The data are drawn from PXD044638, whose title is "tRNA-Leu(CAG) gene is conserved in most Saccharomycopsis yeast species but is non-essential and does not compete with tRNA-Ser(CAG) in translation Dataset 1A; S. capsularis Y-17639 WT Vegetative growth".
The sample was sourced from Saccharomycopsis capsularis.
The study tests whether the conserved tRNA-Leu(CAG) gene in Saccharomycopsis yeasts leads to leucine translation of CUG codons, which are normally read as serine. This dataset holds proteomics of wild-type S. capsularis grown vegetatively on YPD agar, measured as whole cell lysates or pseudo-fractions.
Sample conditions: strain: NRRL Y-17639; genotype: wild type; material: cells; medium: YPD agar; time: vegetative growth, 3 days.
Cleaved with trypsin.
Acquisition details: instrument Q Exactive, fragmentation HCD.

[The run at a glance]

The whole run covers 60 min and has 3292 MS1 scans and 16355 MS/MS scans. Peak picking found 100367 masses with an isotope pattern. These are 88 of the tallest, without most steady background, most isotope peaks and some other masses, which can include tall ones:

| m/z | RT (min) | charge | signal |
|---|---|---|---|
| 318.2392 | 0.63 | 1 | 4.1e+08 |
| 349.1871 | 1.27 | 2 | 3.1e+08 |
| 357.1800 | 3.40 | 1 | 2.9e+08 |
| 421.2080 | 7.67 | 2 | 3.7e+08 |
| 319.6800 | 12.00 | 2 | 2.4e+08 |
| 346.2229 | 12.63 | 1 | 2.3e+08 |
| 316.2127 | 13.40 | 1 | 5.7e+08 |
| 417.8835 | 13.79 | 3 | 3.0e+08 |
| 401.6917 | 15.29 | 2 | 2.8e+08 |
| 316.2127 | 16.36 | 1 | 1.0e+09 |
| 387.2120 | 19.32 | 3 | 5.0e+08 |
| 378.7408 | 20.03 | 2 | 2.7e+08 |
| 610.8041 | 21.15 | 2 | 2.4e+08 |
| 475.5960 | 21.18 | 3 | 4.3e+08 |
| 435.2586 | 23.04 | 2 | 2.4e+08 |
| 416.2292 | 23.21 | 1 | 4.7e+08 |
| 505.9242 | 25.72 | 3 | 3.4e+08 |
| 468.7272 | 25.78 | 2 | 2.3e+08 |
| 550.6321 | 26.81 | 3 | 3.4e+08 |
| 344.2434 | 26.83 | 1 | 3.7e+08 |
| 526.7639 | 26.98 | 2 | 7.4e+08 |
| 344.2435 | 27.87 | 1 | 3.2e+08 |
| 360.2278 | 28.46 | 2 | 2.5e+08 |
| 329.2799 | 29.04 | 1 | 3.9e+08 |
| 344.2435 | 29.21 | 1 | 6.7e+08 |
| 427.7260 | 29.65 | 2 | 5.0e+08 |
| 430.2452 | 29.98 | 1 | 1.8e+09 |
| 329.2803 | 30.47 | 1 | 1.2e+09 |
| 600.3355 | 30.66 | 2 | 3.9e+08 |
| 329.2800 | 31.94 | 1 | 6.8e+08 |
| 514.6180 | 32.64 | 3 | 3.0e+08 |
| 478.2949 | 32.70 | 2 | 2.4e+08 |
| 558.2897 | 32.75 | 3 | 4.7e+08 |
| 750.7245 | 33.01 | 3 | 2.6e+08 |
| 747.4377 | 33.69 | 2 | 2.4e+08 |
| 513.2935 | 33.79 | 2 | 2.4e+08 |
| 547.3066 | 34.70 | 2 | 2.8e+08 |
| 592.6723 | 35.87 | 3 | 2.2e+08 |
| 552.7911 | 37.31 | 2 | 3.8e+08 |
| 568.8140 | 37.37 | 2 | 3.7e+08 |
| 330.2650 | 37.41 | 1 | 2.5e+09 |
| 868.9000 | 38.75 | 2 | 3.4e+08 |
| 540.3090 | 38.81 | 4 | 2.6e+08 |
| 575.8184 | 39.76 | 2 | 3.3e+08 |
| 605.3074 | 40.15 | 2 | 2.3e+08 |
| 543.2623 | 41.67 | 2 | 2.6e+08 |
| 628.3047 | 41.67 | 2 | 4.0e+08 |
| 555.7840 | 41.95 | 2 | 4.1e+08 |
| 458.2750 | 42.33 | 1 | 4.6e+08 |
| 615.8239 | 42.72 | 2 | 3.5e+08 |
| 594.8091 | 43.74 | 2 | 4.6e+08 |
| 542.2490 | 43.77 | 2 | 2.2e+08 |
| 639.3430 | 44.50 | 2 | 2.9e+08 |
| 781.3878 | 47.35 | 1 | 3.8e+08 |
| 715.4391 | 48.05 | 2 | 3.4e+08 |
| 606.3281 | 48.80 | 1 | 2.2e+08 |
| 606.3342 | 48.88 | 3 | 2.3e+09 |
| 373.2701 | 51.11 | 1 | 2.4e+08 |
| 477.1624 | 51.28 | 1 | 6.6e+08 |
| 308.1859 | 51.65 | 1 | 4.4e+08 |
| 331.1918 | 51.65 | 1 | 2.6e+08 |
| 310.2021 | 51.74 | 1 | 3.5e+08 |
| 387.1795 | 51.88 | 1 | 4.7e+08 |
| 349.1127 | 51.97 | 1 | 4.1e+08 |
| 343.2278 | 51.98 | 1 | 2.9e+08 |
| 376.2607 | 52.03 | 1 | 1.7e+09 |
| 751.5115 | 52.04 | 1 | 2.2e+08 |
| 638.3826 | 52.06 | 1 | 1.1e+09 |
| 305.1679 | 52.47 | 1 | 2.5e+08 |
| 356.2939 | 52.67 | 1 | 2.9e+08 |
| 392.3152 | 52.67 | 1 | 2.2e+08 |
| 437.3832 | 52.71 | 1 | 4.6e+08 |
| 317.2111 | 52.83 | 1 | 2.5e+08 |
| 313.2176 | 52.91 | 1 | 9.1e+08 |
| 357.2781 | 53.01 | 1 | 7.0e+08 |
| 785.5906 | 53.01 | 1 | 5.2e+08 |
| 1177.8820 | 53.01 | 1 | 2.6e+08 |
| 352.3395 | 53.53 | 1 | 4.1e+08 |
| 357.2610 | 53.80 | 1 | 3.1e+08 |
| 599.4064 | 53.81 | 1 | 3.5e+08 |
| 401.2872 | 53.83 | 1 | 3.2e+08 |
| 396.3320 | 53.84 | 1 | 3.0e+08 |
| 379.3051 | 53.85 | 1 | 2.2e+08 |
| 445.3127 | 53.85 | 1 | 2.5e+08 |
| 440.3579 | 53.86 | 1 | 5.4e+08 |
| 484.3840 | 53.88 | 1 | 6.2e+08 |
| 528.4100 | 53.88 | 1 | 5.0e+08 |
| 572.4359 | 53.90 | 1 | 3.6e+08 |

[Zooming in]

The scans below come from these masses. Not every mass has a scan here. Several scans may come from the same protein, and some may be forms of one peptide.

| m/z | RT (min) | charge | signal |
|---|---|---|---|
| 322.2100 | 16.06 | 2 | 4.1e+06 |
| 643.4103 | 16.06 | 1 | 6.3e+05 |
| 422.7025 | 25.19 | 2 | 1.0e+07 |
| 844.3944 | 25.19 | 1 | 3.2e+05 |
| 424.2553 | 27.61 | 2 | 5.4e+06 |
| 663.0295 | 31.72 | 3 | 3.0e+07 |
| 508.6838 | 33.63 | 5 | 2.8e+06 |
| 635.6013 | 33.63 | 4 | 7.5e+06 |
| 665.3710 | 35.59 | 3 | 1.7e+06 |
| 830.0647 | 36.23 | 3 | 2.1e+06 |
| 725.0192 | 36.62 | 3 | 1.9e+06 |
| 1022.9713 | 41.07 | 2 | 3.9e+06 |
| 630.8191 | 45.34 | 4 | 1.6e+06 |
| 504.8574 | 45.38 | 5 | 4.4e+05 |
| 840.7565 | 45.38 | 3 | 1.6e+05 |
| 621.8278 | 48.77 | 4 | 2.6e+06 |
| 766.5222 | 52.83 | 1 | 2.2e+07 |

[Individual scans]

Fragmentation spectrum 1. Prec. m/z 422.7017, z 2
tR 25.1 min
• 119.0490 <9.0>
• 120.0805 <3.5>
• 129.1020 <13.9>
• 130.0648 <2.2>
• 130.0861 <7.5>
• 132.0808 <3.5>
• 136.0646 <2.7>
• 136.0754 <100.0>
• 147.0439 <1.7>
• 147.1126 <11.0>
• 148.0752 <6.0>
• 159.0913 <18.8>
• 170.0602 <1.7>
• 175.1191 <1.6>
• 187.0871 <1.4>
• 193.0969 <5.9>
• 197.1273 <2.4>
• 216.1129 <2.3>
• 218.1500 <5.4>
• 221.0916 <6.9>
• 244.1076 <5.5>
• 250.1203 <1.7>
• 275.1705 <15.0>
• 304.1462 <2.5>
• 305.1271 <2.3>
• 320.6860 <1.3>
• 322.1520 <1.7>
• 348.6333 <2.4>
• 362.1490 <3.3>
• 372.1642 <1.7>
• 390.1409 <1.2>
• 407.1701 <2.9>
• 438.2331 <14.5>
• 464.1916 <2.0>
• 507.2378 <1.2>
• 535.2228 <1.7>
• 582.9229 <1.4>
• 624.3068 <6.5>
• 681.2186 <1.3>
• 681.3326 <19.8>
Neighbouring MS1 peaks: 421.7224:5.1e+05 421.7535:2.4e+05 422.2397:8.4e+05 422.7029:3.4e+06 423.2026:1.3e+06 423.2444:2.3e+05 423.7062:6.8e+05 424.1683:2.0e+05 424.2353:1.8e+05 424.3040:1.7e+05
Peaks accounted for:
y1 +K	147.1126
y2 +A	218.1500
y3 +G	275.1705
y4 +Y	438.2331
y5 +W	624.3068
y6 +G	681.3326
b2 +YG	221.0916
b3 +W	407.1701
y1-18	129.1020
y1-17	130.0861
y5-17^2	304.1462
a2	193.0969
int. GW-28	216.1129
int. GW	244.1076
int. GWYG	464.1916
imm Y	136.0754
imm W	159.0913
Ranked matches:
1. YGWYGAK - 99%

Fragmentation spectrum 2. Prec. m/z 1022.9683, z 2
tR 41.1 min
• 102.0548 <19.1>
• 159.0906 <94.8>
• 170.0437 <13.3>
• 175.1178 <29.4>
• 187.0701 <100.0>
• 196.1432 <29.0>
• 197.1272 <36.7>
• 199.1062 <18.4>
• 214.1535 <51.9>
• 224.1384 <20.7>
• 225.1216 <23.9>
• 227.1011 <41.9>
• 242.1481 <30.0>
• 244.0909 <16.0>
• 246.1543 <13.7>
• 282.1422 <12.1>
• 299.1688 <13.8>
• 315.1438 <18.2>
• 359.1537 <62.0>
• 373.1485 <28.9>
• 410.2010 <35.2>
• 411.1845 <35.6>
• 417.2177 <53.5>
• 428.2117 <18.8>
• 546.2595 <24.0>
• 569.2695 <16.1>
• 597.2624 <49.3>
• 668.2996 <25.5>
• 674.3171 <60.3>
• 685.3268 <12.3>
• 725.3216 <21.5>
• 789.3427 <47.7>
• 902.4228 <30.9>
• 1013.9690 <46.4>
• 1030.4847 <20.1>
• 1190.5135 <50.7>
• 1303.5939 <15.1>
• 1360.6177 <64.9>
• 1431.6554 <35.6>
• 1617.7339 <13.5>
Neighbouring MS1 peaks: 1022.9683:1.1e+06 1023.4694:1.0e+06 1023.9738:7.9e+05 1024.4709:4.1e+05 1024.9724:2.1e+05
Peaks accounted for:
y1 +R	175.1178
y2 +A	246.1543
y4 +GN	417.2177
y5 +E	546.2595
y6 +Q	674.3171
y7 +D	789.3427
y8 +L	902.4228
y9 +Q	1030.4847
y10 +C(+57.02)	1190.5135
y11 +L	1303.5939
y12 +G	1360.6177
y13 +A	1431.6554
y14 +W	1617.7339
b2 +QL	242.1481
b3 +G	299.1688
b4 +E	428.2117
b6 +WA	685.3268
b2-18	224.1384
b2-17	225.1216
b3-17	282.1422
b4-18	410.2010
b4-17	411.1845
b5-17	597.2624
b6-17	668.2996
b7-17	725.3216
a2	214.1535
parent-18^2	1013.9690
int. GE	187.0701
int. DQ	244.0909
int. WAG	315.1438
int. GEW	373.1485
imm E	102.0548
imm W	159.0906
Ranked matches:
1. QLGEWAGLC(+57.02)QLDQEGNAR - 90%

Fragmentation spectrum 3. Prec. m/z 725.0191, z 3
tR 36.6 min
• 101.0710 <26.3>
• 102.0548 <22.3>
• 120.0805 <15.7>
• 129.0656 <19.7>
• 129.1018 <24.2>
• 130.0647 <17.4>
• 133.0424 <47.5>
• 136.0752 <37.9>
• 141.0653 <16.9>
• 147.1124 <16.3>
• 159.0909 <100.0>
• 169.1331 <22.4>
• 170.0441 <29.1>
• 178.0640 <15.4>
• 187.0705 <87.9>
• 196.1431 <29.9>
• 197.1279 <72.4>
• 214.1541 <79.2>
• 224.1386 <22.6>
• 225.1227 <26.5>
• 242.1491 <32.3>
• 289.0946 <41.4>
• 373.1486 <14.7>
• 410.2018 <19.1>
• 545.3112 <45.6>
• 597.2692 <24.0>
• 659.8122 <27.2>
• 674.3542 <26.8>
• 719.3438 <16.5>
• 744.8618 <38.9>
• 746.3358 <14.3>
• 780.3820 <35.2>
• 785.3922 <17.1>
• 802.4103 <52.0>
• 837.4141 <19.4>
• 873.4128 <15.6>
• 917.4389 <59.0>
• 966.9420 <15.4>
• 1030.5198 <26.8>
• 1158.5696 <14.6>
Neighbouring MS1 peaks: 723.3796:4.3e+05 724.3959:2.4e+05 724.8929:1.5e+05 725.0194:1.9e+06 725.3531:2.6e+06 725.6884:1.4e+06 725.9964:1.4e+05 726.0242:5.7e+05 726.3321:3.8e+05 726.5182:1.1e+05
Compared with scan 2, the neutral mass is about 128.11 Da heavier. Recurring here: that scan's b2. Shifted by that mass: that scan's y7 to 917.4389 (y8 here), y8 to 1030.5198 (y9 here).
Peaks accounted for:
y1 +K	147.1124
y5	545.3112
y6 +E	674.3542
y7 +Q	802.4103
y8 +D	917.4389
y9 +L	1030.5198
y10 +Q	1158.5696
y11^2 +C(+57.02)	659.8122
y13^2 +GL	744.8618
y14^2 +A	780.3820
y15^2 +W	873.4128
b2 +QL	242.1491
y1-18	129.1018
y7-17	785.3922
b2-18	224.1386
b2-17	225.1227
b4-18	410.2018
b5-17	597.2692
b8-18	837.4141
a1	101.0710
a2	214.1541
parent-17^3	719.3438
int. AG	129.0656
int. GE	187.0705
int. C(+57.02)Q	289.0946
int. GEW	373.1486
imm E	102.0548
imm C(cam)	133.0424
imm W	159.0909
Ranked matches:
1. QLGEWAGLC(+57.02)QLDQEGNARK - 99%

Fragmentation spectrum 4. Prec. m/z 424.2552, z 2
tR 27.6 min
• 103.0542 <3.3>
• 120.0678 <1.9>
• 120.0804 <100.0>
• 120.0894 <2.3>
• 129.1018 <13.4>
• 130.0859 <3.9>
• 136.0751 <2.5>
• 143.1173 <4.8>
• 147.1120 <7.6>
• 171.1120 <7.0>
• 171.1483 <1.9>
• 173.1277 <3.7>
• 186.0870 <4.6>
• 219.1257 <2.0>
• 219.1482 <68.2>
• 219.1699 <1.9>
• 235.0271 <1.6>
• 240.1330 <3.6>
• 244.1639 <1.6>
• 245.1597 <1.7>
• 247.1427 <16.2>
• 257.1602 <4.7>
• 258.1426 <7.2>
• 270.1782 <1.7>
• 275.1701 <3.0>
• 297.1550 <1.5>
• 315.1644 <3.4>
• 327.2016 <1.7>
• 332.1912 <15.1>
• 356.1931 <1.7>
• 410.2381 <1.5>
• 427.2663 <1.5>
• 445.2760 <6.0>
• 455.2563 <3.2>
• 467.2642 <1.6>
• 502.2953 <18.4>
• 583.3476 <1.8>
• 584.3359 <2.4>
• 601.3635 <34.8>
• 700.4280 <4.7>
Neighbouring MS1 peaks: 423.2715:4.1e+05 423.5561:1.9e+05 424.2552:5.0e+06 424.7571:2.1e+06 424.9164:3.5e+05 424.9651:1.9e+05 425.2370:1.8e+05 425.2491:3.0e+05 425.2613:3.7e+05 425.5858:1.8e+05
Peaks accounted for:
y1 +K	147.1120
y2 +Q	275.1701
y3 +G	332.1912
y4 +L	445.2760
y5 +G	502.2953
y6 +V	601.3635
y7 +V	700.4280
b2 +FV	247.1427
y1-18	129.1018
y1-17	130.0859
y2-18	257.1602
y2-17	258.1426
y3-17	315.1644
y4-18	427.2663
y6-17	584.3359
a2	219.1482
int. GL-28	143.1173
int. GL	171.1120
int. GQ	186.0870
int. VGL	270.1782
int. VGLG	327.2016
int. GLGQ	356.1931
imm F	120.0804
Ranked matches:
1. FVVGLGQK - 99%

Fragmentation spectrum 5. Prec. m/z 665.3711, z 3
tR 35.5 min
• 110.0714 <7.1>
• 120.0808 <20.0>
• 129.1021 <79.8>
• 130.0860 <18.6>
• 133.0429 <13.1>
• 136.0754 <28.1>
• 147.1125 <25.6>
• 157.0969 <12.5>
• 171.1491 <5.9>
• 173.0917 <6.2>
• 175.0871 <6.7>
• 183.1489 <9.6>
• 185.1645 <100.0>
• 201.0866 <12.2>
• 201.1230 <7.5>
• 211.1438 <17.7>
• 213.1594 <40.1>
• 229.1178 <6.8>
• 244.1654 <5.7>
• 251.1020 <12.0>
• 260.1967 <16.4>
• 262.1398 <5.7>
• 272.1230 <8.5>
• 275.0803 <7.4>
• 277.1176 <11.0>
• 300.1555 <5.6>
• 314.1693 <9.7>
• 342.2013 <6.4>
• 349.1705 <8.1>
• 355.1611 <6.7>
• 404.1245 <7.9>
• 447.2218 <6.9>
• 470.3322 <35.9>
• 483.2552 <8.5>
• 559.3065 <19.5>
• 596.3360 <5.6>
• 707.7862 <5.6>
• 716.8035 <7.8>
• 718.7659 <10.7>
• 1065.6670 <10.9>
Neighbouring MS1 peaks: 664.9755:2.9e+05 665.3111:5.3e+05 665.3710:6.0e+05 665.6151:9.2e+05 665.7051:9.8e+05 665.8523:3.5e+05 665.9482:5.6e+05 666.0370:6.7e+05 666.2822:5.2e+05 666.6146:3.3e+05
Peaks accounted for:
y1 +K	147.1125
y2 +I	260.1967
y4 +PL	470.3322
y9	1065.6670
b2 +LV	213.1594
b3 +E	342.2013
y1-18	129.1021
y1-17	130.0860
a2	185.1645
int. VEA	300.1555
int. EAL	314.1693
int. PE(+14.02)N	355.1611
int. C(+57.02)NE	404.1245
int. PE(+14.02)NK	483.2552
int. PE(+14.02)NKI	596.3360
imm C(cam)	133.0429
Ranked matches:
1. LVEALC(+57.02)NEPE(+14.02)NKIPLIK - 25%
2. LVEALC(+57.02)NEPENK(+14.02)IPLIK - 10%

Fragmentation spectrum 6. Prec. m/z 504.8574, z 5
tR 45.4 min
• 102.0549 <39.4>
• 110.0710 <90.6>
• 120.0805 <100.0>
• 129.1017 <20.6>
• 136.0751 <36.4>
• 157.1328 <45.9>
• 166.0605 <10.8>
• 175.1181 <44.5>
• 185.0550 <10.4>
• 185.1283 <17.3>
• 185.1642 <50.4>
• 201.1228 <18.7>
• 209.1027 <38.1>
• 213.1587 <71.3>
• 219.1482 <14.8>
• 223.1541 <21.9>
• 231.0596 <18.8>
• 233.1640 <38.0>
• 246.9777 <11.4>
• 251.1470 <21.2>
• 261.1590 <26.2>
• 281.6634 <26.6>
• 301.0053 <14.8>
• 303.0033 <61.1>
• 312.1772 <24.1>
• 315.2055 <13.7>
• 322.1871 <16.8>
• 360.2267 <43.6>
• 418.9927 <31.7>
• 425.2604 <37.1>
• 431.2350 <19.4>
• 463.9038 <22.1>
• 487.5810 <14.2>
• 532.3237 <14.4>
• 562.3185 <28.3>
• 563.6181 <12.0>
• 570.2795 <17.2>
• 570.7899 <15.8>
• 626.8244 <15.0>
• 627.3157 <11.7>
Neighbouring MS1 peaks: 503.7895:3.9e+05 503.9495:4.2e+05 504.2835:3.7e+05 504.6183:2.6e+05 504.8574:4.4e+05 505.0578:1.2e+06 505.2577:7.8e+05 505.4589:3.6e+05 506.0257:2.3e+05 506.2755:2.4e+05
Peaks accounted for:
y1 +R	175.1181
y2 +H	312.1772
y3 +I	425.2604
y4 +H	562.3185
y4^2	281.6634
y7^2 +GEL	431.2350
y9^2 +YD	570.2795
y10^2 +I	626.8244
y11^3 +H	463.9038
y12^3 +A	487.5810
y14^3 +DI	563.6181
b2 +VL	213.1587
b3 +F	360.2267
a2	185.1642
int. IA-28	157.1328
int. IA	185.1283
int. AH	209.1027
int. HI-28	223.1541
int. DD	231.0596
int. LF-28	233.1640
int. HI	251.1470
int. LF	261.1590
int. IAH	322.1871
imm E	102.0549
imm H	110.0710
imm F	120.0805
imm Y	136.0751
Ranked matches:
1. VLFLEDDDIAHIYDGELHIHR - 99%

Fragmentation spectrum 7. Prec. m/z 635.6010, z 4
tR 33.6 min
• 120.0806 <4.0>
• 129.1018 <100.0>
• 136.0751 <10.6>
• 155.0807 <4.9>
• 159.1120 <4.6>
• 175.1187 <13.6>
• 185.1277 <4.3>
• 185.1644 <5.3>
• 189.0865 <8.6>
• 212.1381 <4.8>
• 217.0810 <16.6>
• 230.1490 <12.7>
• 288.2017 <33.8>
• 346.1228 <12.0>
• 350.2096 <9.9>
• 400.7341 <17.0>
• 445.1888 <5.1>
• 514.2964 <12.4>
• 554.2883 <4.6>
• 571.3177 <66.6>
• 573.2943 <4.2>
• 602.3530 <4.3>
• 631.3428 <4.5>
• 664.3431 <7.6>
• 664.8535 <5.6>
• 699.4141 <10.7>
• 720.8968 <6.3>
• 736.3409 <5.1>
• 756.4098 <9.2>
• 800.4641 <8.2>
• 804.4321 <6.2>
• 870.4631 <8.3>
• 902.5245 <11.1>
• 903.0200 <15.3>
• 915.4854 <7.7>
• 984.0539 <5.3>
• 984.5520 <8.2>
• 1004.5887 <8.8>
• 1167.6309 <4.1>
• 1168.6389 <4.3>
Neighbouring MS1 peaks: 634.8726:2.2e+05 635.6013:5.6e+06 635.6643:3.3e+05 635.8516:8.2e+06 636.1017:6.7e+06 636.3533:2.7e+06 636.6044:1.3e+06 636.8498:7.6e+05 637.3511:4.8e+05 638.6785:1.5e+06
Peaks accounted for:
y1 +R	175.1187
y2 +I	288.2017
y4 +PE	514.2964
y5 +G	571.3177
y6 +K	699.4141
y6^2	350.2096
y7 +T	800.4641
y7^2	400.7341
y8 +D	915.4854
y17^2	902.5245
y18^2 +Y	984.0539
y22^3	804.4321
b5	573.2943
b6 +Y	736.3409
b12^2	664.3431
b13^2 +I	720.8968
b14^2 +A	756.4098
b16^2 +LD	870.4631
y5-17	554.2883
parent-17^4	631.3428
int. PG	155.0807
int. LA	185.1277
int. SE-28	189.0865
int. TK-18	212.1381
int. SE	217.0810
int. TK	230.1490
int. SEE	346.1228
int. SEEV	445.1888
imm Y	136.0751
y17^2 isotope	903.0200
y18^2 isotope	984.5520
Ranked matches:
1. KSEEVYPGRPLAIALDTKGPEIR - 99%

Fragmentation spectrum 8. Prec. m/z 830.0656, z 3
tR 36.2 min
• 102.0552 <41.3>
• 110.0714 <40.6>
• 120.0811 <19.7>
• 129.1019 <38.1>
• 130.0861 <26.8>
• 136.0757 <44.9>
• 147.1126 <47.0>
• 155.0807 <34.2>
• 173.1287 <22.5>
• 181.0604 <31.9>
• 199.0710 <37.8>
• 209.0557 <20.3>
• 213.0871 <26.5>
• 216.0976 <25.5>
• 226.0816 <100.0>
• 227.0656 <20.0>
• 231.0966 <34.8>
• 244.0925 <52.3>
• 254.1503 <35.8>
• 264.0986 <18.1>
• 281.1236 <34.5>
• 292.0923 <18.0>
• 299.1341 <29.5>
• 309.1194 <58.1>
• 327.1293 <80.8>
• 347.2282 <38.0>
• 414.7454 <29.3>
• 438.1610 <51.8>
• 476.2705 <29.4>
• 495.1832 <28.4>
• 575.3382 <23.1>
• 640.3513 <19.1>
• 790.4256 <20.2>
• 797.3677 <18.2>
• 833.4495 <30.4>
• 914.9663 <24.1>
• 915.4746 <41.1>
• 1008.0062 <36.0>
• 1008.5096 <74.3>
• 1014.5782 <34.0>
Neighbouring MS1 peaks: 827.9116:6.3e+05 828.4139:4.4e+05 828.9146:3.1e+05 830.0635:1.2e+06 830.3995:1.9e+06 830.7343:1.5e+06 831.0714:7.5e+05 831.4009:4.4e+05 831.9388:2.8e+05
Peaks accounted for:
y1 +K	147.1126
y3 +SL	347.2282
y4 +E	476.2705
y5 +V	575.3382
y8^2 +PGV	414.7454
y10 +SV	1014.5782
y12^2 +HQ	640.3513
y16^2	833.4495
y17^2 +Y	914.9663
y19^2 +GE	1008.0062
b2 +EN	244.0925
y1-18	129.1019
y1-17	130.0861
b2-18	226.0816
b2-17	227.0656
b3-18	327.1293
a1	102.0552
a2	216.0976
int. PG	155.0807
int. TE-18	213.0871
int. TE	231.0966
int. VPG	254.1503
imm H	110.0714
imm Y	136.0757
y17^2 isotope	915.4746
y19^2 isotope	1008.5096
Ranked matches:
1. ENTEGEYSGLEHQSVPGVVESLK - 99%

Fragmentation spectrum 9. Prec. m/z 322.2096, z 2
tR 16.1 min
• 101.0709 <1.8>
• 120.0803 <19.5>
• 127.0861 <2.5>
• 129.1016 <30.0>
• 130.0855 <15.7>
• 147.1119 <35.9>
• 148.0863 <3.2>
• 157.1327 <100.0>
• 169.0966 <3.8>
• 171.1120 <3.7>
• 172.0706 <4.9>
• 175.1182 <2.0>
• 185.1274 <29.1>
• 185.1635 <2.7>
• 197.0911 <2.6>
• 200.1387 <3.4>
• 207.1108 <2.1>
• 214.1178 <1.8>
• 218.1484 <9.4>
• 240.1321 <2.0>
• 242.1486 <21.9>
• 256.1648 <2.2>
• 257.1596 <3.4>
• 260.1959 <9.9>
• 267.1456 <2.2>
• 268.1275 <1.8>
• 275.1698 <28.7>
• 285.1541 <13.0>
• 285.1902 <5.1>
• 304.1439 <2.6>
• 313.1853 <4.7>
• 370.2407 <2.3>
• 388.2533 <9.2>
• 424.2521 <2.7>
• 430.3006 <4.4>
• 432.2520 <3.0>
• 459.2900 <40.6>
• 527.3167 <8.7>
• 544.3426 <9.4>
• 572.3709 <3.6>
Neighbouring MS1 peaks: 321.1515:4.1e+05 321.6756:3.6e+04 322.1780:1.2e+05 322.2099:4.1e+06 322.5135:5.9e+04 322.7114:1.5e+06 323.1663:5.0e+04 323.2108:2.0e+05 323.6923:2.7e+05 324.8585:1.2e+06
Peaks accounted for:
y1 +K	147.1119
y2 +A	218.1484
y3 +G	275.1698
y4 +L	388.2533
y5 +A	459.2900
y6 +I	572.3709
b2 +AI	185.1274
b3 +A	256.1648
y1-18	129.1016
y1-17	130.0855
y2-18	200.1387
y3-18	257.1596
y4-18	370.2407
a2	157.1327
int. LG	171.1120
int. ALG	242.1486
int. ALGA	313.1853
Ranked matches:
1. AIALGAK - 99%

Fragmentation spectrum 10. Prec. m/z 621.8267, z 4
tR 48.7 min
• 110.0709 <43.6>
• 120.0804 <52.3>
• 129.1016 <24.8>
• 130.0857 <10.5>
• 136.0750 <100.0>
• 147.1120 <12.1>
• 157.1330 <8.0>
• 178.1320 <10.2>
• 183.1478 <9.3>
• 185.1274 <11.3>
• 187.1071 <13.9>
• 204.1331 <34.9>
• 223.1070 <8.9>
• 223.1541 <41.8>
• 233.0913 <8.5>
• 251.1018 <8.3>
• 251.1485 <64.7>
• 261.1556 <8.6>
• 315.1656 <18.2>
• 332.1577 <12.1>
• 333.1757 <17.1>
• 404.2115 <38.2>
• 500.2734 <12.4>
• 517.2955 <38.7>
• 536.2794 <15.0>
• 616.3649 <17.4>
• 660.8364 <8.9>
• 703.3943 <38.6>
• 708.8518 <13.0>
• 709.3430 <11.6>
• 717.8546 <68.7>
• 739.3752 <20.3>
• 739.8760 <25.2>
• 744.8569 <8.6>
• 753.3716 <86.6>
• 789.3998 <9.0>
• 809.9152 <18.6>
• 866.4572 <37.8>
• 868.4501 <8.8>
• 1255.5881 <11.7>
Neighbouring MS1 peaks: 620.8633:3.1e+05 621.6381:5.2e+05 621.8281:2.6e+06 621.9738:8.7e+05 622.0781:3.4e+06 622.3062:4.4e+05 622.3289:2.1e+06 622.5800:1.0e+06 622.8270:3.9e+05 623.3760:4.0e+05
Peaks accounted for:
y1 +K	147.1120
y2 +G	204.1331
y3 +E	333.1757
y4 +A	404.2115
y5 +I	517.2955
y6 +V	616.3649
b2 +HL	251.1485
y1-18	129.1016
y1-17	130.0857
y2-17	187.1071
y3-18	315.1656
y5-17	500.2734
a2	223.1541
int. IA-28	157.1330
int. IA	185.1274
imm H	110.0709
imm Y	136.0750
Ranked matches:
1. HLGLQENADRISAAVYEVIAEGK picked at isotope +1 - 55%
2. HLGLQEN(+0.98)ADRISAAVYEVIAEGK - 20%
3. HLGLQ(+0.98)ENADRISAAVYEVIAEGK - 10%

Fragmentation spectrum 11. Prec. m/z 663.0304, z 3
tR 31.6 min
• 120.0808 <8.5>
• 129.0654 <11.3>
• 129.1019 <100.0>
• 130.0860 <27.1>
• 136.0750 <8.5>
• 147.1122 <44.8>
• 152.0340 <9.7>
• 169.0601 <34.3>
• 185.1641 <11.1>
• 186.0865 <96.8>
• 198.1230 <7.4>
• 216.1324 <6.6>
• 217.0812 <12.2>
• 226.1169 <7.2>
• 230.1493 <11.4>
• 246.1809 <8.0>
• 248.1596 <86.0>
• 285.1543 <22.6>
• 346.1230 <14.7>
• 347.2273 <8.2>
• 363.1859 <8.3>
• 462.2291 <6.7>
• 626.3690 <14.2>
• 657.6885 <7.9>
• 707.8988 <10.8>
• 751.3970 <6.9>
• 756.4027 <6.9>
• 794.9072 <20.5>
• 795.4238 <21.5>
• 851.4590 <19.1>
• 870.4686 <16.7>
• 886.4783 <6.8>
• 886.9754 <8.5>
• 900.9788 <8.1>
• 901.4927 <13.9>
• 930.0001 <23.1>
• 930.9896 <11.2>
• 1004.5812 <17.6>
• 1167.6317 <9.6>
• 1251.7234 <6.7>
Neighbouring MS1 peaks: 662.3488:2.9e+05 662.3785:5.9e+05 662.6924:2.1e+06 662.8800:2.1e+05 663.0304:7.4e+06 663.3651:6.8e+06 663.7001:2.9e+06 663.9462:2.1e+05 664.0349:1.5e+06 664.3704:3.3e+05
Compared with scan 7, this peptide measures about 552.31 Da lighter. Recurring here: scan 7's b14^2 and b16^2. Shifted by that mass, divided by the ion's charge: that scan's y6 to 147.1122 (y1 here), y7 to 248.1596 (y2 here), y8 to 363.1859 (y3 here), y17^2 to 626.3690 (y12^2 here), y18^2 to 707.8988 (y13^2 here).
Peaks accounted for:
y1 +K	147.1122
y2 +T	248.1596
y3 +D	363.1859
y12	1251.7234
y12^2	626.3690
y13^2 +Y	707.8988
y16^2 +EEV	886.4783
y17^2 +S	930.0001
b2 +KS	216.1324
b14^2	756.4027
b16^2 +LD	870.4686
y1-18	129.1019
y1-17	130.0860
y2-18	230.1493
b2-18	198.1230
int. SEE	346.1230
imm Y	136.0750
y16^2 isotope	886.9754
Ranked matches:
1. KSEEVYPGRPLAIALDTK - 90%

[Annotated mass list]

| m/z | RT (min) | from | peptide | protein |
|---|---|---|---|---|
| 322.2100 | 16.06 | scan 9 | AIALGAK | L-lactate dehydrogenase (cytochrome) (A0AAV5QVC4) |
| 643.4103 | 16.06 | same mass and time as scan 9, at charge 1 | AIALGAK | L-lactate dehydrogenase (cytochrome) (A0AAV5QVC4) |
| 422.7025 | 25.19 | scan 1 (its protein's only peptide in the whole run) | YGWYGAK | Mim1 protein (A0AAV5QIT5) (rests on one peptide) |
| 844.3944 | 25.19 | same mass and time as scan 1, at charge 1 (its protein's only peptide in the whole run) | YGWYGAK | Mim1 protein (A0AAV5QIT5) (rests on one peptide) |
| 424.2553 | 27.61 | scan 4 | FVVGLGQK | 26S proteasome regulatory subunit 7 homolog (A0AAV5QGN8) |
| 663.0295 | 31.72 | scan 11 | KSEEVYPGRPLAIALDTK | Pyruvate kinase (A0AAV5QDD5) |
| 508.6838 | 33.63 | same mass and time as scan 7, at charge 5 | KSEEVYPGRPLAIALDTKGPEIR | Pyruvate kinase (A0AAV5QDD5) |
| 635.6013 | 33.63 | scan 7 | KSEEVYPGRPLAIALDTKGPEIR | Pyruvate kinase (A0AAV5QDD5) |
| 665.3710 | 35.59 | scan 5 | LVEALC(+57.02)NEPE(+14.02)NKIPLIK (only a guess) | 40S ribosomal protein S12 (A0AAV5QHS4), if the peptide is right |
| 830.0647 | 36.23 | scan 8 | ENTEGEYSGLEHQSVPGVVESLK | Isocitrate dehydrogenase [NAD] subunit 1, mitochondrial (A0AAV5QSH8) |
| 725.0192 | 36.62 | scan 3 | QLGEWAGLC(+57.02)QLDQEGNARK | 40S ribosomal protein S12 (A0AAV5QHS4) |
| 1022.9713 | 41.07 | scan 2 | QLGEWAGLC(+57.02)QLDQEGNAR | 40S ribosomal protein S12 (A0AAV5QHS4) |
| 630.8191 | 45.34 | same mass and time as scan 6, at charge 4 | VLFLEDDDIAHIYDGELHIHR | glutamine--fructose-6-phosphate transaminase (isomerizing) (A0AAV5QLC1) |
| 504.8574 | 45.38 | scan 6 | VLFLEDDDIAHIYDGELHIHR | glutamine--fructose-6-phosphate transaminase (isomerizing) (A0AAV5QLC1) |
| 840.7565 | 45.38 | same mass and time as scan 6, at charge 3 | VLFLEDDDIAHIYDGELHIHR | glutamine--fructose-6-phosphate transaminase (isomerizing) (A0AAV5QLC1) |
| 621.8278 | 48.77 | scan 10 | HLGLQENADRISAAVYEVIAEGK picked at isotope +1 (modification uncertain) | Isocitrate dehydrogenase [NAD] subunit 1, mitochondrial (A0AAV5QSH8) |
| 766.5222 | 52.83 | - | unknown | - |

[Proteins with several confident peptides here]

- Scans 2 and 3: 2 peptides of 40S ribosomal protein S12 (DASC09_016530, A0AAV5QHS4, Saccharomycopsis crataegensis). These scans cover residues 96-114 of its 143 residues. Scan 5 may belong here too.
- Scans 7 and 11: 2 peptides of Pyruvate kinase (DASC09_000290, A0AAV5QDD5, Saccharomycopsis crataegensis). These scans cover residues 74-96 of its 505 residues.
- Scans 8 and 10: 2 peptides of Isocitrate dehydrogenase [NAD] subunit 1, mitochondrial (DASC09_048570, A0AAV5QSH8, Saccharomycopsis crataegensis). These scans cover residues 137-159 and 307-329 of its 354 residues.